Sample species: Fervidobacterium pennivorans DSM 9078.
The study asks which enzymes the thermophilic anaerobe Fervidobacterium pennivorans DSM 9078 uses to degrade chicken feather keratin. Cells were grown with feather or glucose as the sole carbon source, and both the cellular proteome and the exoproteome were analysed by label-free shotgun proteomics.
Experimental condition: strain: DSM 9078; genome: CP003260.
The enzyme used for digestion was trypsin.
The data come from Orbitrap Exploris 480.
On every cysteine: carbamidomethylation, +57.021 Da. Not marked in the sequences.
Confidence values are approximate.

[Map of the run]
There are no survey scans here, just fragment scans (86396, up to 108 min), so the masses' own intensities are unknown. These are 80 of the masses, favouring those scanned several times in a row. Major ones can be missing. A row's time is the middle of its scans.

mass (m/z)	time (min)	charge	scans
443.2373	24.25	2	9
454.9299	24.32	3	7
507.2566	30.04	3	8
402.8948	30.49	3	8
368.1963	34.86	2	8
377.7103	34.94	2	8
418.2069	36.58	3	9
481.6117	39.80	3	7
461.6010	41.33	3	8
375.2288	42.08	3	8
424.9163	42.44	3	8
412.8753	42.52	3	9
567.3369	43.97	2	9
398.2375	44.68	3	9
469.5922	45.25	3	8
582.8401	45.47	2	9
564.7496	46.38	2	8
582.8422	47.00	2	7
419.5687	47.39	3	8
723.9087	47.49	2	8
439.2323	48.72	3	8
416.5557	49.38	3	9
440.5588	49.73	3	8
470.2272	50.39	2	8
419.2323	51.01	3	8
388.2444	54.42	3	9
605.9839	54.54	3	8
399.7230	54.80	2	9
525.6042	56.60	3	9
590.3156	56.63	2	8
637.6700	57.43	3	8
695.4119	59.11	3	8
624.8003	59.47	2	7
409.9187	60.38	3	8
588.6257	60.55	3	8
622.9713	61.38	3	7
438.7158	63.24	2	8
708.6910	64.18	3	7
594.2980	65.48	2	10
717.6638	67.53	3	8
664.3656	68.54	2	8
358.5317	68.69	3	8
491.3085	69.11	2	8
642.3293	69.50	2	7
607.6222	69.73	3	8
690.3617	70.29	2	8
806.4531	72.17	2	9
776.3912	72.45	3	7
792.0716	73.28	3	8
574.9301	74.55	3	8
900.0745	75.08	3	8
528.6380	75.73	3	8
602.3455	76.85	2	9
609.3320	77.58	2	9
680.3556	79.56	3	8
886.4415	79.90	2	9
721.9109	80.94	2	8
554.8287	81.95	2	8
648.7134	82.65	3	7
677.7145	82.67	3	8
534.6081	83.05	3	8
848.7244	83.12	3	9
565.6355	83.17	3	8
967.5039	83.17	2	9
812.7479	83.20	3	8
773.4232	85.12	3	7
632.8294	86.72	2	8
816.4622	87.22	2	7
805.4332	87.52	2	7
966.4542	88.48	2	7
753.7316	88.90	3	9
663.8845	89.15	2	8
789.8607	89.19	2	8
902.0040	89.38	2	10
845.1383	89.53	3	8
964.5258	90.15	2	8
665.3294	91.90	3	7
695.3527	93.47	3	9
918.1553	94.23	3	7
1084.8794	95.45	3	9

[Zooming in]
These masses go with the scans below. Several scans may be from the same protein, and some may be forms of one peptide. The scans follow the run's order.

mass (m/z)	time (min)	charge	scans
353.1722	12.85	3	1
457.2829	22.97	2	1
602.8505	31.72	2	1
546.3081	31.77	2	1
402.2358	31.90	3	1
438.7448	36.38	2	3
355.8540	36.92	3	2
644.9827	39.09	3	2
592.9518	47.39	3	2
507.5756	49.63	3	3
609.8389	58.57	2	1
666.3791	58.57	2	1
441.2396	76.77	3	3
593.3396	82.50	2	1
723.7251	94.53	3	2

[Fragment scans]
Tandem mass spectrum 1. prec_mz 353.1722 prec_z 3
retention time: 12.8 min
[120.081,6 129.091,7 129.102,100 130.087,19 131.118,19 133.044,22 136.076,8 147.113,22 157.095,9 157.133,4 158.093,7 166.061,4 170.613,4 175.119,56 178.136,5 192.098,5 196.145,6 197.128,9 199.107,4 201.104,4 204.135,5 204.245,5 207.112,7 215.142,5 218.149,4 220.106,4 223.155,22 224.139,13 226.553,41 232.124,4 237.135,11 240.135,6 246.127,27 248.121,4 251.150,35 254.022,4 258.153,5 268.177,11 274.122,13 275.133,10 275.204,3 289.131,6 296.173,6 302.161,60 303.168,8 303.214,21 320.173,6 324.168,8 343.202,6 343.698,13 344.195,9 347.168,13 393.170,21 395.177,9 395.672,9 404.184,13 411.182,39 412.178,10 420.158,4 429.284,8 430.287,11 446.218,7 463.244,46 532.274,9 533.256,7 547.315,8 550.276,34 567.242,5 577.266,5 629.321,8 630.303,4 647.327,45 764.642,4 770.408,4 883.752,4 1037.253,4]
What each peak is: y1 at 175.119; y2 at 303.214; y3 at 463.244; y3^2+ at 232.124; y4 at 550.276; y5 at 647.327; y5^2+ at 324.168; y6^2+ at 404.184; b2 at 251.150; b3 at 411.182; y1-NH3 at 158.093; y3-NH3 at 446.218; y5-H2O at 629.321; y5-NH3 at 630.303; y6-H2O^2+ at 395.177; y6-NH3^2+ at 395.672; b3-H2O at 393.170; b5-H2O^2+ at 289.131; a2 at 223.155; precursor-H2O^3+ at 347.168; LC-CO internal at 246.127; LC internal at 274.122; imm. C(cam) at 133.044
Call: HLCPSCKR 99%
Source protein: Methionine--tRNA ligase (metG, H9UC66)

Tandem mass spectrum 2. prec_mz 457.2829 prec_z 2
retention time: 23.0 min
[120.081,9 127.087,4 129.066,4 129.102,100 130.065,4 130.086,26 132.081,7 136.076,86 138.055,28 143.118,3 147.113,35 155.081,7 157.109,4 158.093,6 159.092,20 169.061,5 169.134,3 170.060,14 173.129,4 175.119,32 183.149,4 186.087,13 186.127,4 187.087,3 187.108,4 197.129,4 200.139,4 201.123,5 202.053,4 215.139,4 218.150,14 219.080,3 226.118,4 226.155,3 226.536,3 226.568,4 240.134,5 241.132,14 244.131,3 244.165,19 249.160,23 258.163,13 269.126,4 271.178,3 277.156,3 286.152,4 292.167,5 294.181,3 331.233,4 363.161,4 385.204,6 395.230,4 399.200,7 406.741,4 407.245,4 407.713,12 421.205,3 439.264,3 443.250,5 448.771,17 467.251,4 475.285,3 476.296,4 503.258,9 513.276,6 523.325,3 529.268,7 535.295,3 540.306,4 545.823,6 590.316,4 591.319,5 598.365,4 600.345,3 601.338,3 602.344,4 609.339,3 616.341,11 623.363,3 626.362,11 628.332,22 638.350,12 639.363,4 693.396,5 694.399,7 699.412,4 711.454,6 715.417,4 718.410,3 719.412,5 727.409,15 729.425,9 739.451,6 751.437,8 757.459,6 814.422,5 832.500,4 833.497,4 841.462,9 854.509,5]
What each peak is: y1 at 175.119; y6 at 757.459; b2 at 286.152; b4 at 513.276; b5 at 626.362; b6 at 739.451; y1-H2O at 157.109; y1-NH3 at 158.093; y2-NH3 at 271.178; b2-NH3 at 269.126; b5-NH3 at 609.339; a5 at 598.365; a6 at 711.454; precursor-NH3^2+ at 448.771
Call: REVQLIR 90%
Source protein: Methionine--tRNA ligase (metG, H9UC66)
Apparently also in the isolation window: YLDKTFK (2+, m/z 457.75): y1 at 147.113; b2 at 277.156; y2 at 294.181; y3 at 395.230; y4 at 523.325; y5 at 638.350; y6 at 751.437

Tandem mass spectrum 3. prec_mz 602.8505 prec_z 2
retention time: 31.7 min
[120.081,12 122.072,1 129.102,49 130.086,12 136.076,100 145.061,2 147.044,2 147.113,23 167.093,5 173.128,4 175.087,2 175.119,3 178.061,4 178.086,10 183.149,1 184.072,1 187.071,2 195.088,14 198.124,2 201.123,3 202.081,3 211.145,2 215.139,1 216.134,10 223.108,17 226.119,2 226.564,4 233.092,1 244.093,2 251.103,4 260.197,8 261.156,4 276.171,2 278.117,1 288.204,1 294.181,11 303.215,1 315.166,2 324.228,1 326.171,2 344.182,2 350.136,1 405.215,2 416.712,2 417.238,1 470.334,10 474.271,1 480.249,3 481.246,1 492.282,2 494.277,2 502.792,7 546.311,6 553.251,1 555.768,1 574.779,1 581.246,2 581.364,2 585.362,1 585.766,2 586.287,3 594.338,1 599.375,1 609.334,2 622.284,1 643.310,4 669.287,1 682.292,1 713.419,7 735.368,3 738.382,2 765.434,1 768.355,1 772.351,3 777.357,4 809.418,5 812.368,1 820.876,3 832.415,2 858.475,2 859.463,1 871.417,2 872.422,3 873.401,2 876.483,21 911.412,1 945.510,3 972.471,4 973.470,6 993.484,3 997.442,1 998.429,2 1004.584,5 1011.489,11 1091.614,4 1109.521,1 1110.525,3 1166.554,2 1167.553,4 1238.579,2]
What each peak is: y1 at 147.113; y2 at 260.197; y4 at 470.334; y5 at 599.375; y6 at 713.419; y7 at 876.483; y8 at 1004.584; y8^2+ at 502.792; y9 at 1091.614; y9^2+ at 546.311; b2 at 201.123; b4 at 492.282; b6 at 735.368; b7 at 832.415; b7^2+ at 416.712; b8 at 945.510; y1-H2O at 129.102; y1-NH3 at 130.086; y5-H2O at 581.364; y7-H2O at 858.475; y7-NH3 at 859.463; y8-NH3^2+ at 494.277; b4-H2O at 474.271; a2 at 173.128; precursor-NH3^2+ at 594.338; PL-CO internal at 183.149; SK-H2O internal at 198.124; PL internal at 211.145; SK internal at 216.134; NE internal at 244.093; PLL internal at 324.228; imm. Y at 136.076
Call: LSKYNEPLLK 99%
Source protein: Methionine--tRNA ligase (metG, H9UC66)
Apparently also in the isolation window: YSGGSNAGHTVEYGEFK (3+, m/z 601.60): b2 at 251.103; y2 at 294.181; y4 at 480.249; y5 at 643.310; y6 at 772.351; y7 at 871.417; y8 at 972.471; y9 at 1109.521; y10 at 1166.554

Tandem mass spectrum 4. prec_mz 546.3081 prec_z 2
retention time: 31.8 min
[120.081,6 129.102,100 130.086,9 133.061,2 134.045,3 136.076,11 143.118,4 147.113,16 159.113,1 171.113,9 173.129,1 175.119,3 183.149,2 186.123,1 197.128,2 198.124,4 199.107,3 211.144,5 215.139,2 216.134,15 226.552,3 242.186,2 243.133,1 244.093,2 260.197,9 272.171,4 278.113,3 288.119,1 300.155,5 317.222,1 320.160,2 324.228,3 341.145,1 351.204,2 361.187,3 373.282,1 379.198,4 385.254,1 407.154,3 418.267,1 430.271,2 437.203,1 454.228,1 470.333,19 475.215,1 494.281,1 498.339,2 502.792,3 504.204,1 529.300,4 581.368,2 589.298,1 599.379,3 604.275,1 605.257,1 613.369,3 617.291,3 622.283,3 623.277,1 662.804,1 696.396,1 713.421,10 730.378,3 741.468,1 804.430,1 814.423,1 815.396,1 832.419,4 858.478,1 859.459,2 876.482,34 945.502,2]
Compared with scan 3, this peptide measures about 113.08 Da lighter. The peaks in common include scan 3's y1, y2, y4, y5, y6, y7 and y8^2+. Moved by the same mass: that scan's b4 to 379.198 (b3 here), b6 to 622.283 (b5 here), b8 to 832.419 (b7 here).
What each peak is: y1 at 147.113; y2 at 260.197; y3 at 373.282; y4 at 470.333; y5 at 599.379; y6 at 713.421; y7 at 876.482; y8^2+ at 502.792; b2 at 216.134; b3 at 379.198; b5 at 622.283; b7 at 832.419; b8 at 945.502; y1-H2O at 129.102; y1-NH3 at 130.086; y2-H2O at 242.186; y5-H2O at 581.368; y6-NH3 at 696.396; y7-H2O at 858.478; y7-NH3 at 859.459; y8-NH3^2+ at 494.281; b2-H2O at 198.124; b2-NH3 at 199.107; b3-H2O at 361.187; b5-H2O at 604.275; b5-NH3 at 605.257; b7-NH3 at 815.396; a3 at 351.204; a7 at 804.430; PL-CO internal at 183.149; PL internal at 211.144; NE internal at 244.093; YN internal at 278.113; PLL internal at 324.228; NEP internal at 341.145; YNE internal at 407.154; NEPL internal at 454.228; imm. Y at 136.076
Call: SKYNEPLLK 99%
Source protein: Methionine--tRNA ligase (metG, H9UC66)

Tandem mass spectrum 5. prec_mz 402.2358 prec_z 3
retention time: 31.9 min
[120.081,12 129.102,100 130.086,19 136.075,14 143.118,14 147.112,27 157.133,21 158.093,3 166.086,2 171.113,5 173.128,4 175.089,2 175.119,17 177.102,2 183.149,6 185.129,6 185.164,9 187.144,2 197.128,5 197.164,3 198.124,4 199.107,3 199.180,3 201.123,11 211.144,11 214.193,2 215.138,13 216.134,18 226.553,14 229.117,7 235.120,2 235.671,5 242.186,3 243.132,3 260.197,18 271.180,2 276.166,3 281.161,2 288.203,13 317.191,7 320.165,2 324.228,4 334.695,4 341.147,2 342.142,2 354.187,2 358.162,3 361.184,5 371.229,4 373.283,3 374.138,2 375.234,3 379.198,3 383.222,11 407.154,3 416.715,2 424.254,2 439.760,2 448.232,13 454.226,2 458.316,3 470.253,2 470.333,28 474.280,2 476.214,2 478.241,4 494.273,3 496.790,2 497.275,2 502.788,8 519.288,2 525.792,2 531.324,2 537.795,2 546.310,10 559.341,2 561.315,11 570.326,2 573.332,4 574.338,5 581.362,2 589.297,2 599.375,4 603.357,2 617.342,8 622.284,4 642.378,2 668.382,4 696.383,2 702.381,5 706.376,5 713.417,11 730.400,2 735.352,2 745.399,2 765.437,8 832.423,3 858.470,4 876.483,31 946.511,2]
The same neutral mass as scan 3, in a different charge state and at about the same time. The peaks in common include that scan's y1, y2, y4, y5, y6, y7, y8^2+ and y9^2+.
What each peak is: y1 at 147.112; y2 at 260.197; y3 at 373.283; y3^2+ at 187.144; y4 at 470.333; y4^2+ at 235.671; y5 at 599.375; y6 at 713.417; y7 at 876.483; y8^2+ at 502.788; y9^2+ at 546.310; b2 at 201.123; b7 at 832.423; b7^2+ at 416.715; y1-H2O at 129.102; y1-NH3 at 130.086; y2-H2O at 242.186; y5-H2O at 581.362; y6-NH3 at 696.383; y7-H2O at 858.470; y8-NH3^2+ at 494.273; y9-NH3^2+ at 537.795; b4-H2O at 474.280; b5-NH3 at 589.297; a2 at 173.128; PLL internal at 324.228; NEP internal at 341.147; SKY-H2O internal at 361.184; SKY internal at 379.198; YNE internal at 407.154; NEPL internal at 454.226; imm. Y at 136.075
Call: LSKYNEPLLK 99%
Source protein: Methionine--tRNA ligase (metG, H9UC66)

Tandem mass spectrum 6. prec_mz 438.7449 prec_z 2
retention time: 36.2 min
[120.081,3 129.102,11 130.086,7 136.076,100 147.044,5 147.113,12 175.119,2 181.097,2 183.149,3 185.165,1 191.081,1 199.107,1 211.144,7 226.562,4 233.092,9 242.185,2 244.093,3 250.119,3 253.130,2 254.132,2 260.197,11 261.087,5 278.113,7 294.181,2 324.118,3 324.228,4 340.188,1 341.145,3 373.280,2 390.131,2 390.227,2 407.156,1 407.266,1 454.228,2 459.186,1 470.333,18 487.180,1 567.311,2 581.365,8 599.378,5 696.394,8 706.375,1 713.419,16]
Against scan 4, the neutral mass is about 215.13 Da lighter. Shared peaks include scan 4's y1, y2, y3, y4, y5 and y6. Shifted by that mass: that scan's b5 to 407.156 (b3 here).
What each peak is: y1 at 147.113; y2 at 260.197; y3 at 373.280; y4 at 470.333; y5 at 599.378; y6 at 713.419; b2 at 278.113; b3 at 407.156; y1-H2O at 129.102; y1-NH3 at 130.086; y2-H2O at 242.185; y5-H2O at 581.365; y6-NH3 at 696.394; b2-NH3 at 261.087; b3-NH3 at 390.131; b4-NH3 at 487.180; a2 at 250.119; PL-CO internal at 183.149; PL internal at 211.144; NE internal at 244.093; PLL internal at 324.228; EPL internal at 340.188; NEP internal at 341.145; NEPL internal at 454.228; imm. Y at 136.076
Call: YNEPLLK 99%
Source protein: Methionine--tRNA ligase (metG, H9UC66)

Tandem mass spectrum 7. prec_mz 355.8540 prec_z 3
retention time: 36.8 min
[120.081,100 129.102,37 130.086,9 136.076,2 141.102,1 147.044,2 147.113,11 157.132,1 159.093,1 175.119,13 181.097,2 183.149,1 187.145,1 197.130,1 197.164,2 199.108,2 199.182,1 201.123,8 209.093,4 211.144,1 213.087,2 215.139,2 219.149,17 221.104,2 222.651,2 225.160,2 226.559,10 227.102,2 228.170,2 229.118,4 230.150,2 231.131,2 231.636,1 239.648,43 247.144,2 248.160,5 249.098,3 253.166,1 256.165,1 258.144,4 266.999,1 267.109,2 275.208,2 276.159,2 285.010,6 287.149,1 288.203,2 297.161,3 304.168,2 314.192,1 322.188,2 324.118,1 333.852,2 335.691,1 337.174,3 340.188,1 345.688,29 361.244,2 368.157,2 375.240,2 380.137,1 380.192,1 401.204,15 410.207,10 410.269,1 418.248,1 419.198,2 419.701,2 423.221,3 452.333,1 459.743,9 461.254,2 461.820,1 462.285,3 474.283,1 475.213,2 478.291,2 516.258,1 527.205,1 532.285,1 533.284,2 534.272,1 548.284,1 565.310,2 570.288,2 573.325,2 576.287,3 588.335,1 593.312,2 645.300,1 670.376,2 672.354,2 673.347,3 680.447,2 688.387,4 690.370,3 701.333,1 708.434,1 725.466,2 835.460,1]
What each peak is: y1 at 175.119; y3 at 478.291; y3^2+ at 239.648; y4 at 593.312; y4^2+ at 297.161; y5 at 690.370; y5^2+ at 345.688; y6^2+ at 410.207; y7^2+ at 459.743; b2 at 247.144; y2-NH3 at 314.192; y4-NH3 at 576.287; y5-H2O at 672.354; y5-NH3 at 673.347; y5-NH3^2+ at 337.174; y6-H2O^2+ at 401.204; a2 at 219.149; EP-CO internal at 199.108; VE-CO internal at 201.123; EP-H2O internal at 209.093; PD internal at 213.087; EP internal at 227.102; VE internal at 229.118; PDFR internal at 516.258; imm. F at 120.081
Call: FVEPDFRR 99%
Source protein: Methionine--tRNA ligase (metG, H9UC66)

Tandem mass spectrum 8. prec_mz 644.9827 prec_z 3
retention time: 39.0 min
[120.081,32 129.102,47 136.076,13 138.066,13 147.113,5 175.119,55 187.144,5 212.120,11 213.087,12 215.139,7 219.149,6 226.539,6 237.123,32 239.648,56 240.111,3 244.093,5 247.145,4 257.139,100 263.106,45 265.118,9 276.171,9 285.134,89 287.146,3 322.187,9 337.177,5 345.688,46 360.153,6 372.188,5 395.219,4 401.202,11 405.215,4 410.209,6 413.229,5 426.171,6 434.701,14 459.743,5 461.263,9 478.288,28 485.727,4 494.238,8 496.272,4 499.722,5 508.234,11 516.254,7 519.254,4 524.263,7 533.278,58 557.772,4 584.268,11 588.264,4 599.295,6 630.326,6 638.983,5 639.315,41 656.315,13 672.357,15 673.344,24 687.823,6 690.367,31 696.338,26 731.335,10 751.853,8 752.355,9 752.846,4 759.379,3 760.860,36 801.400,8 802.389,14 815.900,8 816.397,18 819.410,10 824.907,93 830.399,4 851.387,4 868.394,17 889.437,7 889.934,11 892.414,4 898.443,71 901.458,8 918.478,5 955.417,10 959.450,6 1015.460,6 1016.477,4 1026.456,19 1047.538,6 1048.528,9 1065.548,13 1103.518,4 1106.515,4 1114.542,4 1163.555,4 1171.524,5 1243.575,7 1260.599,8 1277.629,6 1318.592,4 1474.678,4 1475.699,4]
Against scan 7, the neutral mass is about 867.39 Da heavier. The peaks in common include that scan's y1, y3, y3^2+, y5, y5^2+, y6^2+ and y7^2+. Shifted by that mass: that scan's b2 to 1114.542 (b9 here).
What each peak is: y1 at 175.119; y3 at 478.288; y3^2+ at 239.648; y5 at 690.367; y5^2+ at 345.688; y6 at 819.410; y6^2+ at 410.209; y7 at 918.478; y7^2+ at 459.743; y8 at 1065.548; y8^2+ at 533.278; y10 at 1277.629; y10^2+ at 639.315; y11^2+ at 696.338; y12^2+ at 760.860; y13^2+ at 824.907; y14^2+ at 898.443; y14^3+ at 599.295; b2 at 285.134; b3 at 413.229; b5 at 656.315; b7 at 868.394; b7^2+ at 434.701; b8 at 1015.460; b8^2+ at 508.234; b9 at 1114.542; b9^2+ at 557.772; b10 at 1243.575; y3-NH3 at 461.263; y5-H2O at 672.357; y5-NH3 at 673.344; y5-NH3^2+ at 337.177; y6-H2O at 801.400; y6-NH3 at 802.389; y6-H2O^2+ at 401.202; y7-NH3 at 901.458; y8-H2O at 1047.538; y8-NH3 at 1048.528; y9-NH3 at 1163.555; y10-NH3 at 1260.599; y11-NH3^2+ at 687.823; y12-H2O^2+ at 751.853; y13-H2O^2+ at 815.900; y13-NH3^2+ at 816.397; y14-H2O^2+ at 889.437; y14-NH3^2+ at 889.934; b3-H2O at 395.219; b4-H2O at 524.263; b8-NH3^2+ at 499.722; a2 at 257.139; precursor-H2O^3+ at 638.983; PD internal at 213.087; FV-CO internal at 219.149; EN internal at 244.093; FV internal at 247.145; FK internal at 276.171; PDF internal at 360.153; KEN internal at 372.188; FKE internal at 405.215; PDFR internal at 516.254; FKEN internal at 519.254; PDFVE internal at 588.264; imm. F at 120.081; y12-H2O^2+ iso1 at 752.355
Call: HFKENPDFVEPDFRR 99%
Source protein: Methionine--tRNA ligase (metG, H9UC66)

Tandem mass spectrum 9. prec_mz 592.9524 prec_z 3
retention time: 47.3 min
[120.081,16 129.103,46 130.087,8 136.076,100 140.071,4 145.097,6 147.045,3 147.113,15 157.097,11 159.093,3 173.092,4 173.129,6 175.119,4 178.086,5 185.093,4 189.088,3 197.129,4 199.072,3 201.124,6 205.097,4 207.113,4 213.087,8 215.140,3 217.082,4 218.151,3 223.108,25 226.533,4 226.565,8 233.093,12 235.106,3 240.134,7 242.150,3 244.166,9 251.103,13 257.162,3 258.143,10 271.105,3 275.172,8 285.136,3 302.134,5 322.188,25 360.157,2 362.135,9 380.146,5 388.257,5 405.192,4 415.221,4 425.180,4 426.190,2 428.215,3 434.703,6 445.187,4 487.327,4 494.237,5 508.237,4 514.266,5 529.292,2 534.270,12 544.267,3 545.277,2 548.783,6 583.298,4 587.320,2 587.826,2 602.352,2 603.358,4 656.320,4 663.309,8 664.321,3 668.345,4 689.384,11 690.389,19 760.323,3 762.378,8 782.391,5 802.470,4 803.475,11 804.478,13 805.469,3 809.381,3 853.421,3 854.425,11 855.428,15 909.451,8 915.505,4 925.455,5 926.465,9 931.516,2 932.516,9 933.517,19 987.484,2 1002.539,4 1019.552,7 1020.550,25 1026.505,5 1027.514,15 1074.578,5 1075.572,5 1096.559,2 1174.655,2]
Relative to scan 8, this peptide measures about 156.09 Da lighter. Shared peaks include scan 8's b2, b5, b7^2+, b8^2+ and y1. Moved by the same mass: that scan's y5 to 534.270 (y4 here), y6 to 663.309 (y5 here), y7 to 762.378 (y6 here), y8 to 909.451 (y7 here).
What each peak is: y1 at 175.119; y2 at 322.188; y4 at 534.270; y5 at 663.309; y6 at 762.378; y7 at 909.451; b2 at 285.136; b5 at 656.320; b7^2+ at 434.703; b8^2+ at 508.237; b7-NH3^2+ at 426.190; imm. F at 120.081
Call: HFKENPDFVEPDFR 90%
Source protein: Methionine--tRNA ligase (metG, H9UC66)

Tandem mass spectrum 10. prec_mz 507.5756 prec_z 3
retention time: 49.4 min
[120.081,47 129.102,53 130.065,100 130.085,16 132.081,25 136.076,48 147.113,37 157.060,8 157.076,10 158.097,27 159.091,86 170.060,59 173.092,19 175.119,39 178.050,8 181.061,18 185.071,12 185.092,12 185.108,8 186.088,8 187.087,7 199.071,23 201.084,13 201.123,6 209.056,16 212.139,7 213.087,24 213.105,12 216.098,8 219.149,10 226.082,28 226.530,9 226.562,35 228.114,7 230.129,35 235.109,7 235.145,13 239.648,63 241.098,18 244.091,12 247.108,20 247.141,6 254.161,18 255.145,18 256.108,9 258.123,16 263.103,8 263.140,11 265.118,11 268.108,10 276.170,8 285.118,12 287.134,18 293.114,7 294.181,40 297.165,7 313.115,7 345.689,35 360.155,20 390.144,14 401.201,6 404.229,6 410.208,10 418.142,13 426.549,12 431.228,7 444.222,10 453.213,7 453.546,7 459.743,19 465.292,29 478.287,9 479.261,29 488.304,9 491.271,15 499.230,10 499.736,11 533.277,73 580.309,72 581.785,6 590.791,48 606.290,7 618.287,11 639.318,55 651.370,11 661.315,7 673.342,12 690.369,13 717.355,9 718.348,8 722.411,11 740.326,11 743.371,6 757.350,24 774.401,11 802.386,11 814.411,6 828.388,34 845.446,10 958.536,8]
Relative to scan 8, this peptide measures about 412.22 Da lighter. Shared peaks include scan 8's y3, y3^2+, y5, y5^2+, y6^2+, y7^2+, y8^2+ and y10^2+. Moved by the same mass: scan 8's b5 to 244.091 (b2 here).
What each peak is: y1 at 175.119; y3 at 478.287; y3^2+ at 239.648; y5 at 690.369; y5^2+ at 345.689; y6^2+ at 410.208; y7^2+ at 459.743; y8^2+ at 533.277; y9^2+ at 590.791; y10^2+ at 639.318; y10^3+ at 426.549; b2 at 244.091; y5-NH3 at 673.342; y6-NH3 at 802.386; y6-H2O^2+ at 401.201; y9-H2O^2+ at 581.785; b2-H2O at 226.082; a2 at 216.098; PDF internal at 360.155; imm. F at 120.081
Call: ENPDFVEPDFRR 99%
Source protein: Methionine--tRNA ligase (metG, H9UC66)

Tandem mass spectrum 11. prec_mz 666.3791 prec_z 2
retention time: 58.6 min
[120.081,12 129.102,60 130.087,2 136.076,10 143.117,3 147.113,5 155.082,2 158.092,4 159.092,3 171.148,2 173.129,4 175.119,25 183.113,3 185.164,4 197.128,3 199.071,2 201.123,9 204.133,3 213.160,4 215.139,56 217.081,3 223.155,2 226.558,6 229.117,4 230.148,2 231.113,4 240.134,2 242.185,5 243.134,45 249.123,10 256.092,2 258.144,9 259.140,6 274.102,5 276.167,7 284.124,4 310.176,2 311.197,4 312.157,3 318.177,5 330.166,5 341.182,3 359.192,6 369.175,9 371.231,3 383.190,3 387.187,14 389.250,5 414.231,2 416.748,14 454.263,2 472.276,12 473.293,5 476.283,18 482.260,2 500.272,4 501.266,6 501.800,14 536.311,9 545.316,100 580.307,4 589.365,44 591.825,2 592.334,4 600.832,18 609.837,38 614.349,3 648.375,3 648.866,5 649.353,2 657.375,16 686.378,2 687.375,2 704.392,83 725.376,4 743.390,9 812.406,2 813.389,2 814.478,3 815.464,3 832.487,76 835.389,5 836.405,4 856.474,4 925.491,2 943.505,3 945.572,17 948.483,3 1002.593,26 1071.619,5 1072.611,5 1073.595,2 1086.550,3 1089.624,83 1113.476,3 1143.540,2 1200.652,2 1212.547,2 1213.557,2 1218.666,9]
What each peak is: y1 at 175.119; y2 at 276.167; y3 at 389.250; y4 at 476.283; y5 at 589.365; y6 at 704.392; y7 at 832.487; y7^2+ at 416.748; y8 at 945.572; y8^2+ at 473.293; y9 at 1002.593; y9^2+ at 501.800; y10 at 1089.624; y10^2+ at 545.316; y11 at 1218.666; y11^2+ at 609.837; b2 at 243.134; b3 at 330.166; b4 at 387.187; b5 at 500.272; b7 at 743.390; b8 at 856.474; b9 at 943.505; y1-NH3 at 158.092; y2-NH3 at 259.140; y6-H2O at 686.378; y7-H2O at 814.478; y7-NH3 at 815.464; y10-H2O at 1071.619; y10-H2O^2+ at 536.311; y11-H2O at 1200.652; y11-H2O^2+ at 600.832; b3-H2O at 312.157; b4-H2O at 369.175; b5-H2O at 482.260; b7-H2O at 725.376; b9-H2O at 925.491; a2 at 215.139; a4 at 359.192; a5 at 472.276; precursor-H2O^2+ at 657.375; LS-CO internal at 173.129; LS-H2O internal at 183.113; ES-H2O internal at 199.071; LS internal at 201.123; ES internal at 217.081; DL internal at 229.117; SGL-H2O internal at 240.134; LK internal at 242.185; ESG-H2O internal at 256.092; SGL internal at 258.144; ESG internal at 274.102; GLKD internal at 414.231
Call: LESGLKDLSITR 99%
Source protein: Methionine--tRNA ligase (metG, H9UC66)

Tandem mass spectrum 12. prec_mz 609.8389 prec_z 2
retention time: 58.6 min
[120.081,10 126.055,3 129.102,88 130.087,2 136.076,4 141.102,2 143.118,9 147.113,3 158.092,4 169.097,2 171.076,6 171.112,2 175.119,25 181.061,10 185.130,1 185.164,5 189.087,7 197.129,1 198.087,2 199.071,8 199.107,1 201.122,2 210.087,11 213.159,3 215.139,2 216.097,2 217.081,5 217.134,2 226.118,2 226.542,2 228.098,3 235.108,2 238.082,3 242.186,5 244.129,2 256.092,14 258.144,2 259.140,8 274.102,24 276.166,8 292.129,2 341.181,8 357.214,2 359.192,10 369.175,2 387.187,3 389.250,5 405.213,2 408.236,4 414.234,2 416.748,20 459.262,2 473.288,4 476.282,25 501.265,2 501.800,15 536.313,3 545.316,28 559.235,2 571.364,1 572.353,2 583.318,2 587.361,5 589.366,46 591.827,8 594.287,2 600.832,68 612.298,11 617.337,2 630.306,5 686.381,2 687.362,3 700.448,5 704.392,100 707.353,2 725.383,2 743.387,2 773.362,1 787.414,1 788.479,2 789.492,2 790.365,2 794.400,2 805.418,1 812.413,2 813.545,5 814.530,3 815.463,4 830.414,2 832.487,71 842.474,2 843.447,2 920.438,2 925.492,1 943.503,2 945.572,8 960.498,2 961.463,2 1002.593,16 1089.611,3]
Relative to scan 11, this peptide measures about 113.08 Da lighter. Recurring here: that scan's y6, y7, y7^2+, y8, y8^2+, y9, y9^2+ and y10^2+. Shifted by that mass: scan 11's b3 to 217.081 (b2 here), b4 to 274.102 (b3 here), b5 to 387.187 (b4 here), b7 to 630.306 (b6 here), b8 to 743.387 (b7 here).
What each peak is: y1 at 175.119; y2 at 276.166; y3 at 389.250; y4 at 476.282; y5 at 589.366; y6 at 704.392; y7 at 832.487; y7^2+ at 416.748; y8 at 945.572; y8^2+ at 473.288; y9 at 1002.593; y9^2+ at 501.800; y10^2+ at 545.316; b2 at 217.081; b3 at 274.102; b4 at 387.187; b5^2+ at 258.144; b6 at 630.306; b7 at 743.387; b9 at 943.503; y1-NH3 at 158.092; y2-NH3 at 259.140; y6-H2O at 686.381; y6-NH3 at 687.362; y7-NH3 at 815.463; y7-NH3^2+ at 408.236; y10-H2O^2+ at 536.313; b2-H2O at 199.071; b3-H2O at 256.092; b4-H2O at 369.175; b6-H2O at 612.298; b7-H2O at 725.383; b8-H2O at 812.413; b9-H2O at 925.492; a2 at 189.087; a4 at 359.192; precursor-H2O^2+ at 600.832; GL-CO internal at 143.118; GL internal at 171.112; IT-H2O internal at 197.129; LS internal at 201.122; IT internal at 215.139; LK internal at 242.186; KD internal at 244.129; LKD internal at 357.214; GLKD internal at 414.234
Call: ESGLKDLSITR 99%
Source protein: Methionine--tRNA ligase (metG, H9UC66)

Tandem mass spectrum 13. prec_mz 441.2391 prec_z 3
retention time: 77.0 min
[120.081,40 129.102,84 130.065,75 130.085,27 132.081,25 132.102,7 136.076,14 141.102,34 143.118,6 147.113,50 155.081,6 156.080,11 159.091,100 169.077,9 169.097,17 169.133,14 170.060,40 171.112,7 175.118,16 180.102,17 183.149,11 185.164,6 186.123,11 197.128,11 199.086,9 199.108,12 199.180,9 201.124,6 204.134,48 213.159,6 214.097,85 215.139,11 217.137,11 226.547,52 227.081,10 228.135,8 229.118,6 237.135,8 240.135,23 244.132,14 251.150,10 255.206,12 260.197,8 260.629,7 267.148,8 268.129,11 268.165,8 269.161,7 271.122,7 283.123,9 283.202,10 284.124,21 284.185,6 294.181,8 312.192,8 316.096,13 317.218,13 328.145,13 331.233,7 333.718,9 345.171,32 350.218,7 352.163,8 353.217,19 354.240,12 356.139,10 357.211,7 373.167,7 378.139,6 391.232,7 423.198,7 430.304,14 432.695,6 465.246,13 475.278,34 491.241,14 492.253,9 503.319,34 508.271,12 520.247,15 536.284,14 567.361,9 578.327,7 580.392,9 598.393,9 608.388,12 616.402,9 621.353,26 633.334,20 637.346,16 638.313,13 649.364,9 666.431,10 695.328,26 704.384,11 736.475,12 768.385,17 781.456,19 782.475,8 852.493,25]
What each peak is: y1 at 147.113; y2 at 204.134; y3 at 317.218; y4 at 430.304; y5 at 567.361; y5^2+ at 284.185; y6 at 666.431; y6^2+ at 333.718; y7 at 781.456; y7^2+ at 391.232; y8 at 852.493; y9^2+ at 475.278; b2 at 373.167; y1-H2O at 129.102; y1-NH3 at 130.085; y2-H2O at 186.123; a2 at 345.171; PAD internal at 284.124; VHL internal at 350.218; DVH internal at 352.163; ADVH internal at 423.198; DVHL internal at 465.246; PADVHL internal at 633.334; imm. W at 159.091
Call: WWPADVHLIGK 99%
Source protein: Methionine--tRNA ligase (metG, H9UC66)

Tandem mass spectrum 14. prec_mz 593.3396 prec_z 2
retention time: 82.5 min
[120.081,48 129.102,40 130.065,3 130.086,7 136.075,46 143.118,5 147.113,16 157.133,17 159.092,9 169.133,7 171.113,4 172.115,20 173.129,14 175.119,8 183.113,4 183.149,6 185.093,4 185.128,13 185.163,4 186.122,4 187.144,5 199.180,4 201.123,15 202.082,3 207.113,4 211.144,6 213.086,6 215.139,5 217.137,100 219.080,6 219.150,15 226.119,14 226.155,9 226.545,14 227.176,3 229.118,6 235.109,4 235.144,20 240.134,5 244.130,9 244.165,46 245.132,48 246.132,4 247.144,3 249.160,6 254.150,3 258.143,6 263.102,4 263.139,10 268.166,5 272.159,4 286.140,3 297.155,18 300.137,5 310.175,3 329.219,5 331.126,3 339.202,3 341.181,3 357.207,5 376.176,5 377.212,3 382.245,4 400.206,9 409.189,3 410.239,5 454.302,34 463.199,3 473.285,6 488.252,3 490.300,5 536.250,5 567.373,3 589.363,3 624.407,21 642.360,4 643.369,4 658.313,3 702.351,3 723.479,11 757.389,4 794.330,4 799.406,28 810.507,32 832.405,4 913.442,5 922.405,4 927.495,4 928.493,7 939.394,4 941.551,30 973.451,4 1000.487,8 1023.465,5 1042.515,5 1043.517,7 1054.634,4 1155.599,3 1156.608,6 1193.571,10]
What each peak is: y1 at 147.113; y2 at 244.165; y4 at 454.302; y6 at 624.407; y7 at 723.479; y8 at 810.507; y9 at 941.551; y10 at 1054.634; b2 at 245.132; b3 at 376.176; b4 at 463.199; y1-H2O at 129.102; y1-NH3 at 130.086; y2-H2O at 226.155; a2 at 217.137; SVG-H2O internal at 226.119; SVG internal at 244.130; GLP internal at 268.166
Call: MLMSVGLPLPK 99%
Source protein: Methionine--tRNA ligase (metG, H9UC66)

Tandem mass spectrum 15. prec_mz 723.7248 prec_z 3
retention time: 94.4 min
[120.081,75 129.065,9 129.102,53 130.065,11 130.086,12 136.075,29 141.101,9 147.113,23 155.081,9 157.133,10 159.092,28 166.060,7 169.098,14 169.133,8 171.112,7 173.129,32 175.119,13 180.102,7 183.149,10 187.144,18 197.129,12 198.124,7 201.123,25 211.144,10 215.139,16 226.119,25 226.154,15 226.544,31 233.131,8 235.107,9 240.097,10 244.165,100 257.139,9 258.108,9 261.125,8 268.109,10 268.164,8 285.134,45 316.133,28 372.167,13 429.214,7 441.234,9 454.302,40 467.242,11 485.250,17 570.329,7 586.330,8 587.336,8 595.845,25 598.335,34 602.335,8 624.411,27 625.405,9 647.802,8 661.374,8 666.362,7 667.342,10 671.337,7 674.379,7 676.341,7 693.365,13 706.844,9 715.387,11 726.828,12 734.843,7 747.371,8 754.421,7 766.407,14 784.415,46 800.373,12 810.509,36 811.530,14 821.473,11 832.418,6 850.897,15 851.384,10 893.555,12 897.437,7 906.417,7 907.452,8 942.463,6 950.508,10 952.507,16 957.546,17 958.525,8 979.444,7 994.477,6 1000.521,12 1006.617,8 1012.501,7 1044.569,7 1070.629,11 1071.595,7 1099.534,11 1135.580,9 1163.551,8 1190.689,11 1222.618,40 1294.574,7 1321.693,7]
Relative to scan 14, the neutral mass is about 983.49 Da heavier. Recurring here: scan 14's y1, y2, y4, y6 and y8.
What each peak is: y1 at 147.113; y2 at 244.165; y4 at 454.302; y6 at 624.411; y8 at 810.509; y9 at 957.546; y10 at 1070.629; b2 at 285.134; b3 at 372.167; b4 at 485.250; b5 at 598.335; b6 at 784.415; b7^2+ at 441.234; b8 at 952.507; b9 at 1099.534; y1-H2O at 129.102; y1-NH3 at 130.086; y2-H2O at 226.154; b4-H2O at 467.242; b6-H2O at 766.407; a2 at 257.139; GLP internal at 268.164; PAM[+15.9949] internal at 316.133; PAM[+15.9949]L internal at 429.214; imm. F at 120.081; imm. W at 159.092
Call: FHSLIWPAM[+15.9949]LM[+15.9949]SVGLPLPK 99%
Source protein: Methionine--tRNA ligase (metG, H9UC66)

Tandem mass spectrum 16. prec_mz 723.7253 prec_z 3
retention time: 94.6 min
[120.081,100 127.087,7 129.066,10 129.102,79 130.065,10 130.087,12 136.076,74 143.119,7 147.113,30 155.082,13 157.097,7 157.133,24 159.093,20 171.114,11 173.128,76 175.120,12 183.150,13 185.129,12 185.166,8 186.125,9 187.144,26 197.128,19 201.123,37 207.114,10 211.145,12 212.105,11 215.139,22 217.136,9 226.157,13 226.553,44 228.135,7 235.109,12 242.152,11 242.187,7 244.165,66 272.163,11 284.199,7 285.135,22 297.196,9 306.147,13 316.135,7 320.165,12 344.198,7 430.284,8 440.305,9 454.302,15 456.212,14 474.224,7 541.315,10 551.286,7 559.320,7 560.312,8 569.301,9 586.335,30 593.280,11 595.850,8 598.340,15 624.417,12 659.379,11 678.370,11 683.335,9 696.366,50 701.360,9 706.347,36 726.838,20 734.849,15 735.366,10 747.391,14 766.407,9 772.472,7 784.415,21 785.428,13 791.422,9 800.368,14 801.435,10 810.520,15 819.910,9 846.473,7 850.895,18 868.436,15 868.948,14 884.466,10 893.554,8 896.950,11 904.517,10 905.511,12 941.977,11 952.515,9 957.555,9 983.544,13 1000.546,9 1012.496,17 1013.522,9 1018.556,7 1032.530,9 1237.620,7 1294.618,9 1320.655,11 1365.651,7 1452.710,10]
The same precursor as scan 15 and at about the same time. Shared peaks include that scan's b6, b8, y1, y2, y4, y6, y8 and y9.
What each peak is: y1 at 147.113; y2 at 244.165; y4 at 454.302; y5^2+ at 284.199; y6 at 624.417; y8 at 810.520; y9 at 957.555; b2 at 285.135; b5 at 598.340; b6 at 784.415; b8 at 952.515; y1-H2O at 129.102; y1-NH3 at 130.087; y2-H2O at 226.157; y9-CH4SO at 893.554; b6-H2O at 766.407; PAM[+15.9949] internal at 316.135; imm. F at 120.081; imm. W at 159.093
Call: FHSLIWPAM[+15.9949]LM[+15.9949]SVGLPLPK 99%
Source protein: Methionine--tRNA ligase (metG, H9UC66)

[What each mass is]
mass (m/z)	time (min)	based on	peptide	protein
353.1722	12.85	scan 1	HLCPSCKR	metG
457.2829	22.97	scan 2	REVQLIR	metG
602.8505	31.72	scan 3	LSKYNEPLLK	metG
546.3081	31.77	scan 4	SKYNEPLLK	metG
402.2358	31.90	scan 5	LSKYNEPLLK	metG
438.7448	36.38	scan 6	YNEPLLK	metG
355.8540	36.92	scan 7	FVEPDFRR	metG
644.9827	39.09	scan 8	HFKENPDFVEPDFRR	metG
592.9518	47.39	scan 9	HFKENPDFVEPDFR	metG
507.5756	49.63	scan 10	ENPDFVEPDFRR	metG
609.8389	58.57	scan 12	ESGLKDLSITR	metG
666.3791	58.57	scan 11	LESGLKDLSITR	metG
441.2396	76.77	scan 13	WWPADVHLIGK	metG
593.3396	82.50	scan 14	MLMSVGLPLPK	metG
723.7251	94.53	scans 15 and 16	FHSLIWPAM[+15.9949]LM[+15.9949]SVGLPLPK	metG

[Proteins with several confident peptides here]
- Scans 1, 2, 3, 4, 5, 6, 7, 8, 9, 10, 11, 12, 13, 14, 15 and 16: 14 peptides of Methionine--tRNA ligase (metG, H9UC66). These scans cover residues 146-159, 167-191, 198-209, 252-262 and 267-285 of its 653 residues.